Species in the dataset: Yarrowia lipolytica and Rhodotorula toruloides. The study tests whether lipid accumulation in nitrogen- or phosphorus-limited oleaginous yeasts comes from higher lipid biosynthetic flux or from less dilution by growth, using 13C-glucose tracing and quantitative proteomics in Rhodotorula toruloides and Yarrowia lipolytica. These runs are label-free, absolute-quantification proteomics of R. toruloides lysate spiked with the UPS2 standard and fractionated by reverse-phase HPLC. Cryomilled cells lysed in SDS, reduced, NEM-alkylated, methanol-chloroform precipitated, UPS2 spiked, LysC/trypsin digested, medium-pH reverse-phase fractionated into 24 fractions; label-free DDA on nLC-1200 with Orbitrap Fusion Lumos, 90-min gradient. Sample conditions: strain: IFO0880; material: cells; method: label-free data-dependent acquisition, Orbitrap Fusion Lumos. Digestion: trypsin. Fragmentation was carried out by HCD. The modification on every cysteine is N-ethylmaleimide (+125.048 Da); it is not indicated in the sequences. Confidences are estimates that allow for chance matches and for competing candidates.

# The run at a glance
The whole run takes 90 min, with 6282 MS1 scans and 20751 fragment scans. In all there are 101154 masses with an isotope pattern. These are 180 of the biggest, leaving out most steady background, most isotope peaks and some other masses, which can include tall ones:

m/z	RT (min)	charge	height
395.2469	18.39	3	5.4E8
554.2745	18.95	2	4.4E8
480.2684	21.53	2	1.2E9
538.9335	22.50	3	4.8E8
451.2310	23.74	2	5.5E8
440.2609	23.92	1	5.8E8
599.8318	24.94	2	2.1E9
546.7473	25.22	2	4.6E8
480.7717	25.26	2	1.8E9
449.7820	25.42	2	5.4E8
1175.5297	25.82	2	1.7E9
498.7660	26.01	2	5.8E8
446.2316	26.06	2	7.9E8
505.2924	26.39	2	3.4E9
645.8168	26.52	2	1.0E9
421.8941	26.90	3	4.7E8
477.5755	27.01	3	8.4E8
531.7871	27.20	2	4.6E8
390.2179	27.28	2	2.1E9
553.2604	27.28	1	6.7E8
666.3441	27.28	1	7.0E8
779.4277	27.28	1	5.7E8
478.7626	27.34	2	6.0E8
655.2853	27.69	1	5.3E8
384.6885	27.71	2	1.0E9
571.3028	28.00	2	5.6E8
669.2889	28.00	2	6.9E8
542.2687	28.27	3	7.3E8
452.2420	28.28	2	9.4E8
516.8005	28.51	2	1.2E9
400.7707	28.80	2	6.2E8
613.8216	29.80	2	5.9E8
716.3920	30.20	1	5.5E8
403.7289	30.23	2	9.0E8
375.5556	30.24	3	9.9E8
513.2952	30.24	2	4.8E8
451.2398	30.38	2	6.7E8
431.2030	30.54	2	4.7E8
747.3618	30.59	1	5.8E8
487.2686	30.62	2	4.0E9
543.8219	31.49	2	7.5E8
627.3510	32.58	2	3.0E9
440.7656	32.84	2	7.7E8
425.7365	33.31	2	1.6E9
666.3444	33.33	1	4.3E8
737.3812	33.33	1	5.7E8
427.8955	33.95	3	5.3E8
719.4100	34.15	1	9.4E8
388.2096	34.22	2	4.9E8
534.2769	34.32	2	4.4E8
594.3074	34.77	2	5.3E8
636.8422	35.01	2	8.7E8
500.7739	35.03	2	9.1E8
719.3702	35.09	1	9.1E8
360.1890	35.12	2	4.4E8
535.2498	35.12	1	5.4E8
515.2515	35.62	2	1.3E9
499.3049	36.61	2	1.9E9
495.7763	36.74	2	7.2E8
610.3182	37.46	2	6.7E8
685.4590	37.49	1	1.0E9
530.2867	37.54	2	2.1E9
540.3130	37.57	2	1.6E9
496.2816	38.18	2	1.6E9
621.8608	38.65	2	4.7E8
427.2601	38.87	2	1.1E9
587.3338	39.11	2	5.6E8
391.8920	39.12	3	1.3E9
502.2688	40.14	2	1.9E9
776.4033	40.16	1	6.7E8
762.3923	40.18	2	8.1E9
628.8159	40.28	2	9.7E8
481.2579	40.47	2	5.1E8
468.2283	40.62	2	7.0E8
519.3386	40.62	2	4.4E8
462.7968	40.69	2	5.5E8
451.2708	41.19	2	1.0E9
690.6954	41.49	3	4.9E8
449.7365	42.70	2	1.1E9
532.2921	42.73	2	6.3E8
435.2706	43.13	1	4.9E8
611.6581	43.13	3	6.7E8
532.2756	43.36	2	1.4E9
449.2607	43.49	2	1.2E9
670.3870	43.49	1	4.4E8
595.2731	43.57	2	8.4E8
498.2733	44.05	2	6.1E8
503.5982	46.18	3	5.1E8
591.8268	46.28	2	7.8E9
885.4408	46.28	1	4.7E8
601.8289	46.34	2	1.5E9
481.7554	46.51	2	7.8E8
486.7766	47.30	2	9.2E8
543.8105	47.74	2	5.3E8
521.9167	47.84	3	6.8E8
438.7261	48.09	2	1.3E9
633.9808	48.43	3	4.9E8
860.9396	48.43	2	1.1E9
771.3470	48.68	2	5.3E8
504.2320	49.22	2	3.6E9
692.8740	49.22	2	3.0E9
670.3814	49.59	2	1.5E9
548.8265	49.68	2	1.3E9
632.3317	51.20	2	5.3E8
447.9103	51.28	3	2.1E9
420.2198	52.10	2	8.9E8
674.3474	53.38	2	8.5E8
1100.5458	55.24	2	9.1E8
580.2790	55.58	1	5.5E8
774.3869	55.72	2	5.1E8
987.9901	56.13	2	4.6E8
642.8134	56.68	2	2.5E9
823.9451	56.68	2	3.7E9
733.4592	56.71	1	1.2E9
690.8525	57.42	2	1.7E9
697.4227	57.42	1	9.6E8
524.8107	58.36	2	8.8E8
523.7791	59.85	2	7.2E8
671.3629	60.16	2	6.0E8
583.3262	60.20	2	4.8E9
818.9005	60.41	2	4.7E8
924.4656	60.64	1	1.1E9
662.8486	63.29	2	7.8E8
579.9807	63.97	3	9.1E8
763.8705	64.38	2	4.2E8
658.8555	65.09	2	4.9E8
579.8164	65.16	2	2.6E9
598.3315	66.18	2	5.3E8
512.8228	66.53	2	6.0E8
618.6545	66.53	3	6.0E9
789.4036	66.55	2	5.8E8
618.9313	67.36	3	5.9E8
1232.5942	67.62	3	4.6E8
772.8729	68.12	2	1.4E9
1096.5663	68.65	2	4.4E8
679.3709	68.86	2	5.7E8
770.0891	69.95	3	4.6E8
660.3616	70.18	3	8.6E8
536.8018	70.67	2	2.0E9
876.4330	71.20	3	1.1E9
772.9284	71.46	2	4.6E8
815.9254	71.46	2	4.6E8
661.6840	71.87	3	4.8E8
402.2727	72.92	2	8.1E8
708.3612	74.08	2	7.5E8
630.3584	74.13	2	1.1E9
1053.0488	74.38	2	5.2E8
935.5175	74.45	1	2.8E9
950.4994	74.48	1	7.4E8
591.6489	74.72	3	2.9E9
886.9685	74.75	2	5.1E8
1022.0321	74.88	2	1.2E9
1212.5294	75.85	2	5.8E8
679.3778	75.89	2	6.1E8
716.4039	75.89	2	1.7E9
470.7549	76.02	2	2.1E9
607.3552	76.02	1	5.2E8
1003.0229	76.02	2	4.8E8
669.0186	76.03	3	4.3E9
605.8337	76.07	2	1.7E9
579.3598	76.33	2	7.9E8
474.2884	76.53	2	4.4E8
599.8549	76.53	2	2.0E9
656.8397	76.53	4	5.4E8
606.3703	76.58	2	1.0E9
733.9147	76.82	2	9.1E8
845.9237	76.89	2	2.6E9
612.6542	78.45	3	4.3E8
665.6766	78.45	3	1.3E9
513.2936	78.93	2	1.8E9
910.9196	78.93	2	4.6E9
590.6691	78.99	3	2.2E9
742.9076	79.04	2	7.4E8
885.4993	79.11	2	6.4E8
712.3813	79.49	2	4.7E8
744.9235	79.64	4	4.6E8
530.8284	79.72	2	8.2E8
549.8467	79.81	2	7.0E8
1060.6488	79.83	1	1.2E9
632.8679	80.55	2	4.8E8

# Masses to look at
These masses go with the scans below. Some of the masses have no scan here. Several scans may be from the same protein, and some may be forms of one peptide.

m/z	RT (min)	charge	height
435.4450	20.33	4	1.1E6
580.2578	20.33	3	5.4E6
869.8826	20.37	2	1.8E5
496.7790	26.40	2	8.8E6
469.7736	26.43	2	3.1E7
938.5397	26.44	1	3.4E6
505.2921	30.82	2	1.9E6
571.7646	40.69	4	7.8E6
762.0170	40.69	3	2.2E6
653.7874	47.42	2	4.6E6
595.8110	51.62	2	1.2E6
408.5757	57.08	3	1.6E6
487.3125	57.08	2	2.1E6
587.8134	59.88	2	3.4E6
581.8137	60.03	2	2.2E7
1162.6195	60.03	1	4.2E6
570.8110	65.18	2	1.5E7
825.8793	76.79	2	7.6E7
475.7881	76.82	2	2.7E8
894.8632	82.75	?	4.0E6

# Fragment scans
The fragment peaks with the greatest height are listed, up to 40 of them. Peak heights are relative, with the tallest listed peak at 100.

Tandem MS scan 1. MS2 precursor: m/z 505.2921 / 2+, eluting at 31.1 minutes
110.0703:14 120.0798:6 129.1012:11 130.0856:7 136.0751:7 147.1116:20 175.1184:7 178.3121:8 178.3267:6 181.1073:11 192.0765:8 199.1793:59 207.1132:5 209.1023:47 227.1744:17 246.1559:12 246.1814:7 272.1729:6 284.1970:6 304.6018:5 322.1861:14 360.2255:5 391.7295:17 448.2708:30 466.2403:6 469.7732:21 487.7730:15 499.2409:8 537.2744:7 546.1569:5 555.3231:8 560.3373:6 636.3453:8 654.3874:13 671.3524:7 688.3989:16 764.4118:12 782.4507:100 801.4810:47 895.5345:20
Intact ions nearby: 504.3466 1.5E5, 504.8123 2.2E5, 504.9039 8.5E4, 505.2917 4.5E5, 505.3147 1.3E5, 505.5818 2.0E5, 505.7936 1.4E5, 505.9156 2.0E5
Plausible peptides: {"AHLQSLNVK": "99%"}
From: Adenosylhomocysteinase (AAT19DRAFT_12912, A0A2T0AD12)
Marked peaks: {"y(1) +K": 147.1116, "y(2) +V": 246.1814, "y(3) +N": 360.2255, "y(5) +SL": 560.3373, "y(6) +Q": 688.3989, "y(7) +L": 801.4810, "y(8)++ +H": 469.7732, "b(2) +AH": 209.1023, "b(3) +L": 322.1861, "b(5) +QS": 537.2744, "b(7) +LN": 764.4118, "y(1)-H2O": 129.1012, "y(1)-NH3": 130.0856, "a(2)": 181.1073, "int HLQS": 466.2403, "imm H": 110.0703}

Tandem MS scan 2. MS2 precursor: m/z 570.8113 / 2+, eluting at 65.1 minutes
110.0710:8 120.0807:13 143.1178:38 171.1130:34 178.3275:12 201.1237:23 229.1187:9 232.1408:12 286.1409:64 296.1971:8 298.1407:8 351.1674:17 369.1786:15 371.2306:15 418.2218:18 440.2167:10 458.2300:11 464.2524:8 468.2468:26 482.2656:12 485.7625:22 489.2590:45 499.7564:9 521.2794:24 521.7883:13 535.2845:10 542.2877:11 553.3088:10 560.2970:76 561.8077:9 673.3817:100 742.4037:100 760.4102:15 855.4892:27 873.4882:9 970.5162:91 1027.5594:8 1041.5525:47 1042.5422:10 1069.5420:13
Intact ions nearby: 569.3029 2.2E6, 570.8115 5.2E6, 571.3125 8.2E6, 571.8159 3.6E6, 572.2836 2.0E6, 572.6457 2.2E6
Plausible peptides: {"VADIS(-h2o)LAAWGR": "90%"}
From: Adenosylhomocysteinase (AAT19DRAFT_12912, A0A2T0AD12)
Marked peaks: {"y(2) +GR": 232.1408, "y(3) +W": 418.2218, "y(4) +A": 489.2590, "y(5) +A": 560.2970, "y(6) +L": 673.3817, "y(7) +S(-h2o)": 742.4037, "y(8) +I": 855.4892, "y(9) +D": 970.5162, "y(9)++": 485.7625, "y(10) +A": 1041.5525, "y(10)++": 521.2794, "b(2) +VA": 171.1130, "b(3) +D": 286.1409, "b(5) +IS(-h2o)": 468.2468, "a(2)": 143.1178, "p-H2O++": 561.8077, "int DI-CO": 201.1237, "int DI": 229.1187, "int IS(-h2o)L": 296.1971, "int DIS(-h2o)": 298.1407, "int ADIS(-h2o)": 369.1786}

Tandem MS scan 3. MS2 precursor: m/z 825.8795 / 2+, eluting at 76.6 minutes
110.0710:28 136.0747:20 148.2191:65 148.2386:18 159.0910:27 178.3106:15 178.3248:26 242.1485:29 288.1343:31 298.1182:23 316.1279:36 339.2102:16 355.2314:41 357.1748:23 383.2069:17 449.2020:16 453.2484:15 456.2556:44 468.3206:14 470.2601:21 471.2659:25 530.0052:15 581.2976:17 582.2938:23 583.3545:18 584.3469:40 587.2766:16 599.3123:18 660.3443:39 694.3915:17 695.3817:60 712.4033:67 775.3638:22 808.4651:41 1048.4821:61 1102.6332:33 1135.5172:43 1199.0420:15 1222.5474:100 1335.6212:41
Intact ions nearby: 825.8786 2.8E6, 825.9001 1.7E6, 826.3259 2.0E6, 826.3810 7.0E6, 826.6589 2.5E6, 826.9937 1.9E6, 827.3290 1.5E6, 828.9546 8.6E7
Plausible peptides: {"EWLSSSWDGFPSPR": "99%"}
From: 2-oxoglutarate dehydrogenase, mitochondrial (FGENESH: predicted gene_11.277, A0A0K3CN74)
Marked peaks: {"y(4)": 456.2556, "y(6) +GF": 660.3443, "y(7) +D": 775.3638, "y(9) +SW": 1048.4821, "y(10) +S": 1135.5172, "y(11) +S": 1222.5474, "y(12) +L": 1335.6212, "b(2) +EW": 316.1279, "b(2)-H2O": 298.1182, "a(2)": 288.1343, "imm W": 159.0910}

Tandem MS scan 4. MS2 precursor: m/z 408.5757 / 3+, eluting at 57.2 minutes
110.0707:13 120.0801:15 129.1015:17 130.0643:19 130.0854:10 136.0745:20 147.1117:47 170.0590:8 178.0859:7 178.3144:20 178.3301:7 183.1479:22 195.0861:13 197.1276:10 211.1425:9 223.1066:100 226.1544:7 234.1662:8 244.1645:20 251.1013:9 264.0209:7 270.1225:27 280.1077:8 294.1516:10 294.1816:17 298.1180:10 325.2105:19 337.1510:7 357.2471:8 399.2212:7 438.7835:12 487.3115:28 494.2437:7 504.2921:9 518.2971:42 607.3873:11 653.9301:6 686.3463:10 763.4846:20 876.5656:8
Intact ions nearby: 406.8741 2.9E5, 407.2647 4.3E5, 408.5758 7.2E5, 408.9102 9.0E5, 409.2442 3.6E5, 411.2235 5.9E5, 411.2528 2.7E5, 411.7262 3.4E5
Plausible peptides: {"SYPLGVHILPK": "99%"}
From: Adenosylhomocysteinase (AAT19DRAFT_12912, A0A2T0AD12)
Marked peaks: {"y(1) +K": 147.1117, "y(2) +P": 244.1645, "y(3) +L": 357.2471, "y(5) +HI": 607.3873, "y(7) +GV": 763.4846, "y(8) +L": 876.5656, "y(8)++": 438.7835, "y(9)++ +P": 487.3115, "y(9)+++": 325.2105, "b(2) +SY": 251.1013, "y(1)-H2O": 129.1015, "y(1)-NH3": 130.0854, "y(2)-H2O": 226.1544, "a(2)": 223.1066, "int PL-CO": 183.1479, "int PL": 211.1425, "int PLGVH": 504.2921, "imm H": 110.0707, "imm Y": 136.0745}

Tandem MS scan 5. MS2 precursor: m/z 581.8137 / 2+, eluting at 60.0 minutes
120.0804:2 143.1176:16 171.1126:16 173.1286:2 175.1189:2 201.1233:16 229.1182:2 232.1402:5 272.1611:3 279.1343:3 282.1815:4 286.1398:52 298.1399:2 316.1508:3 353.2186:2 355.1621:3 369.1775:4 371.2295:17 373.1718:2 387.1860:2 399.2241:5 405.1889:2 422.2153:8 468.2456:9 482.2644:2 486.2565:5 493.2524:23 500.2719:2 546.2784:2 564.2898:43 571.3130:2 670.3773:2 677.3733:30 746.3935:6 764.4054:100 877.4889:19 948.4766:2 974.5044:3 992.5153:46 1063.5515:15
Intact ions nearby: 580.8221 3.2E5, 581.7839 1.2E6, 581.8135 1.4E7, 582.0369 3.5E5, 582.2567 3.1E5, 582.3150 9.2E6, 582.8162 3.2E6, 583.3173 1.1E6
Against scan 2, this peptide measures about 22.00 Da heavier. The peaks in common include scan 2's b(2), b(3) and y(2). Shifted by that mass: scan 2's y(7) to 764.4054, y(8) to 877.4889, y(9) to 992.5153, y(10) to 1063.5515.
Plausible peptides: {"VADISLAAW(kyn)GR": "90%"}
From: Adenosylhomocysteinase (AAT19DRAFT_12912, A0A2T0AD12)
Marked peaks: {"y(1) +R": 175.1189, "y(2) +G": 232.1402, "y(3) +W(kyn)": 422.2153, "y(4) +A": 493.2524, "y(5) +A": 564.2898, "y(6) +L": 677.3733, "y(7) +S": 764.4054, "y(8) +I": 877.4889, "y(9) +D": 992.5153, "y(10) +A": 1063.5515, "b(2) +VA": 171.1126, "b(3) +D": 286.1398, "b(4) +I": 399.2241, "b(5) +S": 486.2565, "b(7) +LA": 670.3773, "y(3)-NH3": 405.1889, "y(7)-H2O": 746.3935, "y(9)-H2O": 974.5044, "b(5)-H2O": 468.2456, "a(2)": 143.1176, "a(4)": 371.2295, "int IS-CO": 173.1286, "int IS": 201.1233, "int DI": 229.1182, "int SLA": 272.1611, "int DIS-H2O": 298.1399, "int DIS": 316.1508, "int ADIS": 387.1860}

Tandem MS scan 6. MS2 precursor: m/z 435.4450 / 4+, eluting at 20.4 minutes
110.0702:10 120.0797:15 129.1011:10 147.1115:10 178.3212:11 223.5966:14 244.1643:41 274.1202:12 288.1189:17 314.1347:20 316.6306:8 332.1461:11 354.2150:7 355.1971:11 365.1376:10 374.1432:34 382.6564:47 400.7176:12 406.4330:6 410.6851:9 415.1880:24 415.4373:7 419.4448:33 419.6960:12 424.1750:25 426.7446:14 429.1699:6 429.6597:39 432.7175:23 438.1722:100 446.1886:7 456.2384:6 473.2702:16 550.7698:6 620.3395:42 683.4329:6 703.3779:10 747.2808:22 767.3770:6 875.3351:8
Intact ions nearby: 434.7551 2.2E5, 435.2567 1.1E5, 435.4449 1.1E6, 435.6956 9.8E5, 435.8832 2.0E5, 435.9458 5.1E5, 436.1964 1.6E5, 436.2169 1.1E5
Plausible peptides: {"HGHNEGDQPM(ox)FTQPK": "99%"}
From: 2-oxoglutarate dehydrogenase, mitochondrial (FGENESH: predicted gene_11.277, A0A0K3CN74)
Marked peaks: {"y(1) +K": 147.1115, "y(2) +P": 244.1643, "y(4) +TQ": 473.2702, "y(5) +F": 620.3395, "y(6) +M(ox)": 767.3770, "y(7)++ +P": 432.7175, "b(3) +HGH": 332.1461, "b(4) +N": 446.1886, "b(4)++": 223.5966, "b(5)++ +E": 288.1189, "b(6)++ +G": 316.6306, "b(7) +D": 747.2808, "b(7)++": 374.1432, "b(8) +Q": 875.3351, "b(8)++": 438.1722, "y(1)-H2O": 129.1011, "y(3)-H2O": 354.2150, "y(3)-NH3": 355.1971, "y(6)-CH4SO": 703.3779, "y(7)-CH4SO++": 400.7176, "b(3)-H2O": 314.1347, "b(7)-H2O++": 365.1376, "b(8)-NH3++": 429.6597, "p-CH4SO++++": 419.4448, "imm H": 110.0702, "imm F": 120.0797, "p-CH4SO++++ 13C": 419.6960}

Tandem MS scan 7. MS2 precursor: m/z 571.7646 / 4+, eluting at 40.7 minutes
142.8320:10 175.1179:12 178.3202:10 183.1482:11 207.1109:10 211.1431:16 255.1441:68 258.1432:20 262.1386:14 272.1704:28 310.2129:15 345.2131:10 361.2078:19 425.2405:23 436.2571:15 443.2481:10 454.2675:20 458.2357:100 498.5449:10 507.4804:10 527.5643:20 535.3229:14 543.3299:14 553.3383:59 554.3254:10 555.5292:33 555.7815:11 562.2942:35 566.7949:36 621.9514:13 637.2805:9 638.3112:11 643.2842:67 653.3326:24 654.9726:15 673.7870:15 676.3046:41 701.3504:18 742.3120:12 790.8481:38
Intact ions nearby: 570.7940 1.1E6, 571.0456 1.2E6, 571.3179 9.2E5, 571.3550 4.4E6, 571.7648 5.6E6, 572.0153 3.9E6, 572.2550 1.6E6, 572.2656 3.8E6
Plausible peptides: {"SGLVM(ox)SLPHGYDGQGPEHSSGR": "90%"}
From: 2-oxoglutarate dehydrogenase, mitochondrial (FGENESH: predicted gene_11.277, A0A0K3CN74)
Marked peaks: {"y(1) +R": 175.1179, "y(13)++": 673.7870, "y(14)++ +H": 742.3120, "y(15)++ +P": 790.8481, "y(15)+++": 527.5643, "y(18)+++ +M(ox)SL": 643.2842, "y(19)+++ +V": 676.3046, "y(19)++++": 507.4804, "b(3) +SGL": 258.1432}

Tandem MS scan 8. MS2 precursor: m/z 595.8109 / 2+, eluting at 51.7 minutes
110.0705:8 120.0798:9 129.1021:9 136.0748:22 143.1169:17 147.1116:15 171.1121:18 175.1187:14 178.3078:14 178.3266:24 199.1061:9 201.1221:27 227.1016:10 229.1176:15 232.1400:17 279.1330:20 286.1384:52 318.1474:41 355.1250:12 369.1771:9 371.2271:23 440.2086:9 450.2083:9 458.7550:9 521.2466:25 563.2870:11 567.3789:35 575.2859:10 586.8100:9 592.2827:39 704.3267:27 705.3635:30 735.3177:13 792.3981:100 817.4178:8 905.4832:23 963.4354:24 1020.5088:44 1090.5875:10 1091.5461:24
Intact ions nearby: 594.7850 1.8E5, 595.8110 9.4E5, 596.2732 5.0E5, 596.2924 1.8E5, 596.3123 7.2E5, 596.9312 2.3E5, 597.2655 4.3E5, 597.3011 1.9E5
Relative to scan 5, this peptide measures about 27.99 Da heavier. Recurring here: scan 5's b(2), b(3), y(1) and y(2). Shifted by that mass: scan 5's y(3) to 450.2083, y(4) to 521.2466, y(5) to 592.2827, y(6) to 705.3635, y(7) to 792.3981.
Plausible peptides: {"VADISLAAW(diox)GR": "90%"}
From: Adenosylhomocysteinase (AAT19DRAFT_12912, A0A2T0AD12)
Marked peaks: {"y(1) +R": 175.1187, "y(2) +G": 232.1400, "y(3) +W(diox)": 450.2083, "y(4) +A": 521.2466, "y(5) +A": 592.2827, "y(6) +L": 705.3635, "y(7) +S": 792.3981, "y(8) +I": 905.4832, "y(9) +D": 1020.5088, "y(10) +A": 1091.5461, "b(2) +VA": 171.1121, "b(3) +D": 286.1384, "a(2)": 143.1169, "p-H2O++": 586.8100, "int IS": 201.1221, "int DI": 229.1176}

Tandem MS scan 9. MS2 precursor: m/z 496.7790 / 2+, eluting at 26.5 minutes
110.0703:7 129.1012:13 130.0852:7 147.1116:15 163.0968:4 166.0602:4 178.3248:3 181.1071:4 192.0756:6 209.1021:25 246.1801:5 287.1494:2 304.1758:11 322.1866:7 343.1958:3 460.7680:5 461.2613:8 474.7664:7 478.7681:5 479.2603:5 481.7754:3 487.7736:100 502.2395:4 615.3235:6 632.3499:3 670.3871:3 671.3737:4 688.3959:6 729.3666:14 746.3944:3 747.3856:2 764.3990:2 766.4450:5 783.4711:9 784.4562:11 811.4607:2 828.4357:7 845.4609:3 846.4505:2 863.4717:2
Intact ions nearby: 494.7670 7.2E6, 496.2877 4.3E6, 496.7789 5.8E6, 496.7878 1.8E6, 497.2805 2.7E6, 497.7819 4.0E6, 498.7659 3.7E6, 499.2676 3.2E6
Plausible peptides: {"AHLQ(-nh3)SLNVK": "40%", "AHLQSLN(-nh3)VK": "25%"}
The site of the modification is ambiguous.
From: Adenosylhomocysteinase (AAT19DRAFT_12912, A0A2T0AD12), if the peptide is right
Marked peaks under the best match: {"y(1) +K": 147.1116, "y(2) +V": 246.1801, "y(6)": 671.3737, "y(7) +L": 784.4562, "y(8)++ +H": 461.2613, "b(2) +AH": 209.1021, "b(3) +L": 322.1866, "b(7)": 747.3856, "b(8) +V": 846.4505, "y(1)-H2O": 129.1012, "y(1)-NH3": 130.0852, "y(3)-NH3": 343.1958, "y(7)-H2O": 766.4450, "b(3)-H2O": 304.1758, "b(5)-H2O": 502.2395, "b(6)-H2O": 615.3235, "b(7)-H2O": 729.3666, "b(8)-H2O": 828.4357, "a(2)": 181.1071, "p-H2O++": 487.7736, "imm H": 110.0703}

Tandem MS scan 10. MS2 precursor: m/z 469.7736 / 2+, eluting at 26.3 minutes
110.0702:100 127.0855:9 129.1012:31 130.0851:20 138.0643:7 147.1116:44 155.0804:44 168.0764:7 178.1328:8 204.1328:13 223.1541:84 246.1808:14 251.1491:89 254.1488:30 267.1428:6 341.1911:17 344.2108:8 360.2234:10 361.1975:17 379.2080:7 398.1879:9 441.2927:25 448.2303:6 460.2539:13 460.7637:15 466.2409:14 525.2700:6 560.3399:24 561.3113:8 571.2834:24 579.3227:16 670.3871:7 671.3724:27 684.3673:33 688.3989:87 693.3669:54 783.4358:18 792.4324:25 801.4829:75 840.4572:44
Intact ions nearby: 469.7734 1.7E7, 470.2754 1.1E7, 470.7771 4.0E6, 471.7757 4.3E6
Compared with scan 1, the neutral mass is about 71.04 Da lighter. The peaks in common include that scan's y(1), y(2), y(3), y(5), y(6) and y(7). Moved by the same mass: that scan's b(3) to 251.1491 (b(2) here), b(5) to 466.2409 (b(4) here), b(7) to 693.3669 (b(6) here).
Plausible peptides: {"HLQSLNVK": "99%"}
From: Adenosylhomocysteinase (AAT19DRAFT_12912, A0A2T0AD12)
Marked peaks: {"y(1) +K": 147.1116, "y(2) +V": 246.1808, "y(3) +N": 360.2234, "y(5) +SL": 560.3399, "y(6) +Q": 688.3989, "y(7) +L": 801.4829, "b(2) +HL": 251.1491, "b(3) +Q": 379.2080, "b(4) +S": 466.2409, "b(5) +L": 579.3227, "b(6) +N": 693.3669, "b(7) +V": 792.4324, "y(1)-H2O": 129.1012, "y(1)-NH3": 130.0851, "y(6)-H2O": 670.3871, "y(6)-NH3": 671.3724, "b(3)-H2O": 361.1975, "b(4)-H2O": 448.2303, "b(5)-H2O": 561.3113, "a(2)": 223.1541, "p-H2O++": 460.7637, "imm H": 110.0702}

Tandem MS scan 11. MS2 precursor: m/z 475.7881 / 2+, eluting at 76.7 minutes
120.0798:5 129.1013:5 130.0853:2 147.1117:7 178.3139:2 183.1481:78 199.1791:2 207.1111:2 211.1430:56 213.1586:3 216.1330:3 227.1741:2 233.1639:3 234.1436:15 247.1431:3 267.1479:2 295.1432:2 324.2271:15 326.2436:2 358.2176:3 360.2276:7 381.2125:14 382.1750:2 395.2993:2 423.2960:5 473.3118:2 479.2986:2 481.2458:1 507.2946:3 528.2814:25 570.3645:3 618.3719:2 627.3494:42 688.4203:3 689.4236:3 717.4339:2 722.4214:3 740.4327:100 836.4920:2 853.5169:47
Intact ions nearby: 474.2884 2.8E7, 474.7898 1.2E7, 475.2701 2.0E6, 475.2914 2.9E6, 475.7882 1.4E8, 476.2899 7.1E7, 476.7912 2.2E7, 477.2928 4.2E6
Plausible peptides: {"PLIVFFSK": "99%"}
From: 2-oxoglutarate dehydrogenase, mitochondrial (FGENESH: predicted gene_11.277, A0A0K3CN74)
Marked peaks: {"y(1) +K": 147.1117, "y(2) +S": 234.1436, "y(3) +F": 381.2125, "y(4) +F": 528.2814, "y(5) +V": 627.3494, "y(6) +I": 740.4327, "y(7) +L": 853.5169, "b(2) +PL": 211.1430, "b(3) +I": 324.2271, "b(4) +V": 423.2960, "b(5) +F": 570.3645, "b(6) +F": 717.4339, "y(1)-H2O": 129.1013, "y(1)-NH3": 130.0853, "y(2)-H2O": 216.1330, "y(6)-H2O": 722.4214, "y(7)-NH3": 836.4920, "a(2)": 183.1481, "a(4)": 395.2993, "int LI-CO": 199.1791, "int IV": 213.1586, "int LI": 227.1741, "int VF": 247.1431, "int FF-CO": 267.1479, "int FF": 295.1432, "int LIV": 326.2436, "int IVF": 360.2276, "int FFS": 382.1750, "int LIVF": 473.3118, "int VFFS": 481.2458, "int IVFF": 507.2946, "imm F": 120.0798}

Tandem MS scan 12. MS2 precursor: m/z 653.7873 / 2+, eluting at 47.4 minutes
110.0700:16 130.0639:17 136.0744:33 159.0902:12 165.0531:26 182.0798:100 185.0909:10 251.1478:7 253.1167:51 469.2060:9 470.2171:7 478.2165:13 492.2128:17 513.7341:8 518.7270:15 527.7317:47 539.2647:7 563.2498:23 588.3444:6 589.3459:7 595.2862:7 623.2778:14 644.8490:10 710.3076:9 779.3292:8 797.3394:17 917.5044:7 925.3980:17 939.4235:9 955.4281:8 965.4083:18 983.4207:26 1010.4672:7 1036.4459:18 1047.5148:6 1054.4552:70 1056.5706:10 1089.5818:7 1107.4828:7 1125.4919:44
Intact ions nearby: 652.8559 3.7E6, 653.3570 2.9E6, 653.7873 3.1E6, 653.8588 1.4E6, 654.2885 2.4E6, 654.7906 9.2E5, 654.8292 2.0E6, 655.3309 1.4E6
Plausible peptides: {"DPSSVHSSWAAY": "99%"}
From: 2-oxoglutarate dehydrogenase, mitochondrial (FGENESH: predicted gene_11.277, A0A0K3CN74)
Marked peaks: {"y(1) +Y": 182.0798, "y(2) +A": 253.1167, "b(6)": 623.2778, "b(7) +S": 710.3076, "b(8) +S": 797.3394, "b(9) +W": 983.4207, "b(9)++": 492.2128, "b(10) +A": 1054.4552, "b(10)++": 527.7317, "b(11) +A": 1125.4919, "b(11)++": 563.2498, "b(8)-H2O": 779.3292, "b(9)-H2O": 965.4083, "b(10)-H2O": 1036.4459, "b(10)-H2O++": 518.7270, "b(11)-H2O": 1107.4828, "a(2)": 185.0909, "a(9)": 955.4281, "imm H": 110.0700, "imm Y": 136.0744, "imm W": 159.0902}

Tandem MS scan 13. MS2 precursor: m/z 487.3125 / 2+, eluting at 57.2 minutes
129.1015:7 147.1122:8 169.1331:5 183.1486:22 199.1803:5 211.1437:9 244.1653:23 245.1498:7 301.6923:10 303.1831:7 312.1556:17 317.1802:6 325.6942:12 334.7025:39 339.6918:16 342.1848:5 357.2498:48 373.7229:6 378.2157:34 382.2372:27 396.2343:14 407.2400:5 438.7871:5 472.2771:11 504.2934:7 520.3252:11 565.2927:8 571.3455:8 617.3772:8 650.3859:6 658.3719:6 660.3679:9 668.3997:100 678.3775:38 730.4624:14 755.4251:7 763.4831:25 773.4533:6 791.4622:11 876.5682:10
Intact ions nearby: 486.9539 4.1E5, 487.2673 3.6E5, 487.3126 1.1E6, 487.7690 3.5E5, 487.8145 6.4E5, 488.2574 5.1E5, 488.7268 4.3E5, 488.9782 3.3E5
Relative to scan 4, this peptide measures about 250.09 Da lighter. The two peak together, so the shorter may have broken off the longer in the ion source. Recurring here: that scan's y(1), y(2), y(3), y(7), y(8) and y(8)++.
Plausible peptides: {"PLGVHILPK": "99%"}
From: Adenosylhomocysteinase (AAT19DRAFT_12912, A0A2T0AD12)
Marked peaks: {"y(1) +K": 147.1122, "y(2) +P": 244.1653, "y(3) +L": 357.2498, "y(7)": 763.4831, "y(8) +L": 876.5682, "y(8)++": 438.7871, "b(2) +PL": 211.1437, "b(5) +GVH": 504.2934, "b(6) +I": 617.3772, "b(7) +L": 730.4624, "y(1)-H2O": 129.1015, "a(2)": 183.1486, "int LGVH": 407.2400}

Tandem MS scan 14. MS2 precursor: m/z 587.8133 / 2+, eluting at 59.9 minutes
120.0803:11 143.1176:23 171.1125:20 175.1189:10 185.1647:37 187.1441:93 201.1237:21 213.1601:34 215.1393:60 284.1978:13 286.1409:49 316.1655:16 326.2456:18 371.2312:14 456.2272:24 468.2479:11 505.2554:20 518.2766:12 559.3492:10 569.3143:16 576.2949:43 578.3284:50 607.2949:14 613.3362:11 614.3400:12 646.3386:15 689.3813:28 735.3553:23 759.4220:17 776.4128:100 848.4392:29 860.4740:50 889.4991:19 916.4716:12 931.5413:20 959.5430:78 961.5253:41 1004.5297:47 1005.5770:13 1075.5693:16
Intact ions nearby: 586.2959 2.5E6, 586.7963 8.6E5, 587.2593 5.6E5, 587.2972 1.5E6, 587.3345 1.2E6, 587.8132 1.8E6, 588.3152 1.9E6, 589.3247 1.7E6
Compared with scan 5, the neutral mass is about 12.00 Da heavier. The peaks in common include that scan's b(2), b(3) and y(1). Moved by the same mass: that scan's y(4) to 505.2554, y(5) to 576.2949, y(6) to 689.3813, y(7) to 776.4128, y(8) to 889.4991.
Plausible peptides: {"VADISLAAW(ox)GR": "70%"}
From: Adenosylhomocysteinase (AAT19DRAFT_12912, A0A2T0AD12), if the peptide is right
Marked peaks: {"y(1) +R": 175.1189, "y(4) +AW(ox)G": 505.2554, "y(5) +A": 576.2949, "y(6) +L": 689.3813, "y(7) +S": 776.4128, "y(8) +I": 889.4991, "y(9) +D": 1004.5297, "y(10) +A": 1075.5693, "b(2) +VA": 171.1125, "b(3) +D": 286.1409, "b(5)-H2O": 468.2479, "a(2)": 143.1176}

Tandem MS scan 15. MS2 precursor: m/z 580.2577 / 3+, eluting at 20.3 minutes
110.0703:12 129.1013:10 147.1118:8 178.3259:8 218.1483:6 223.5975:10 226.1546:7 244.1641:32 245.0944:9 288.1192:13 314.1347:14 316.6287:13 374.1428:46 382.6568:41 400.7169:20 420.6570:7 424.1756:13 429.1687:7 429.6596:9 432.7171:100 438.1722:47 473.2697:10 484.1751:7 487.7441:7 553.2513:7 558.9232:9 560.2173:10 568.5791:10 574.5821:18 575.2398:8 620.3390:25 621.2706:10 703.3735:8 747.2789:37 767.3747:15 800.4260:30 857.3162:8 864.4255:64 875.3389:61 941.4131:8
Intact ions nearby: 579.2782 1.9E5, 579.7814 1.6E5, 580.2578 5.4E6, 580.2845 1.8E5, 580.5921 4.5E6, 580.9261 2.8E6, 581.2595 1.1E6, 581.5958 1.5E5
Same neutral mass as scan 6, at another charge and at about the same time. Recurring here: scan 6's b(8), b(8)++, y(1), y(2), y(4), y(5), y(6) and y(7)++.
Plausible peptides: {"HGHNEGDQPM(ox)FTQPK": "99%"}
From: 2-oxoglutarate dehydrogenase, mitochondrial (FGENESH: predicted gene_11.277, A0A0K3CN74)
Marked peaks: {"y(1) +K": 147.1118, "y(2) +P": 244.1641, "y(4) +TQ": 473.2697, "y(5) +F": 620.3390, "y(6) +M(ox)": 767.3747, "y(7) +P": 864.4255, "y(7)++": 432.7171, "b(4)++": 223.5975, "b(5)++ +E": 288.1192, "b(6)++ +G": 316.6287, "b(7) +D": 747.2789, "b(7)++": 374.1428, "b(8) +Q": 875.3389, "b(8)++": 438.1722, "b(10)++ +PM(ox)": 560.2173, "y(1)-H2O": 129.1013, "y(2)-H2O": 226.1546, "y(6)-CH4SO": 703.3735, "y(7)-CH4SO": 800.4260, "y(7)-CH4SO++": 400.7169, "y(8)-H2O++": 487.7441, "b(3)-H2O": 314.1347, "b(8)-NH3++": 429.6596, "p-CH4SO+++": 558.9232, "p-NH3+++": 574.5821, "int PM(ox)": 245.0944, "int PM(ox)FTQ": 621.2706, "imm H": 110.0703}

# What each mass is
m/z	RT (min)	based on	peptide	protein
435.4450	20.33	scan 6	HGHNEGDQPM(ox)FTQPK	2-oxoglutarate dehydrogenase, mitochondrial (A0A0K3CN74)
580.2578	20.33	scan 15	HGHNEGDQPM(ox)FTQPK	2-oxoglutarate dehydrogenase, mitochondrial (A0A0K3CN74)
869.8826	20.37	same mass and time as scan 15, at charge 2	HGHNEGDQPM(ox)FTQPK	2-oxoglutarate dehydrogenase, mitochondrial (A0A0K3CN74)
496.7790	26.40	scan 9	AHLQ(-nh3)SLNVK (only a guess)	Adenosylhomocysteinase (A0A2T0AD12), if the peptide is right
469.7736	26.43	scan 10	HLQSLNVK	Adenosylhomocysteinase (A0A2T0AD12)
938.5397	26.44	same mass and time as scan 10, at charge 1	HLQSLNVK	Adenosylhomocysteinase (A0A2T0AD12)
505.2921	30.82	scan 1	AHLQSLNVK	Adenosylhomocysteinase (A0A2T0AD12)
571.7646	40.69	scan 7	SGLVM(ox)SLPHGYDGQGPEHSSGR	2-oxoglutarate dehydrogenase, mitochondrial (A0A0K3CN74)
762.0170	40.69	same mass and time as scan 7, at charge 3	SGLVM(ox)SLPHGYDGQGPEHSSGR	2-oxoglutarate dehydrogenase, mitochondrial (A0A0K3CN74)
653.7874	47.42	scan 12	DPSSVHSSWAAY	2-oxoglutarate dehydrogenase, mitochondrial (A0A0K3CN74)
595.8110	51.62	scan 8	VADISLAAW(diox)GR	Adenosylhomocysteinase (A0A2T0AD12)
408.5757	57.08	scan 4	SYPLGVHILPK	Adenosylhomocysteinase (A0A2T0AD12)
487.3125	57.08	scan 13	PLGVHILPK	Adenosylhomocysteinase (A0A2T0AD12)
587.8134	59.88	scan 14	VADISLAAW(ox)GR (uncertain)	Adenosylhomocysteinase (A0A2T0AD12), if the peptide is right
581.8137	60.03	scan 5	VADISLAAW(kyn)GR	Adenosylhomocysteinase (A0A2T0AD12)
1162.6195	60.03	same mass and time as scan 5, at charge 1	VADISLAAW(kyn)GR	Adenosylhomocysteinase (A0A2T0AD12)
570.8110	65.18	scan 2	VADIS(-h2o)LAAWGR	Adenosylhomocysteinase (A0A2T0AD12)
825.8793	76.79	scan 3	EWLSSSWDGFPSPR	2-oxoglutarate dehydrogenase, mitochondrial (A0A0K3CN74)
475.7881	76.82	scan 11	PLIVFFSK	2-oxoglutarate dehydrogenase, mitochondrial (A0A0K3CN74)
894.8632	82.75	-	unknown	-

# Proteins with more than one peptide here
- Scans 1, 2, 4, 5, 8, 10 and 13: 5 peptides of Adenosylhomocysteinase (AAT19DRAFT_12912, A0A2T0AD12). These scans cover residues 5-15, 389-399 and 408-416 of its 443 residues. Scans 9 and 14 may belong here too.
- Scans 3, 6, 7, 11, 12 and 15: 5 peptides of 2-oxoglutarate dehydrogenase, mitochondrial (FGENESH: predicted gene_11.277, A0A0K3CN74). These scans cover residues 182-193, 617-631, 688-701, 878-899 and 955-962 of its 1141 residues.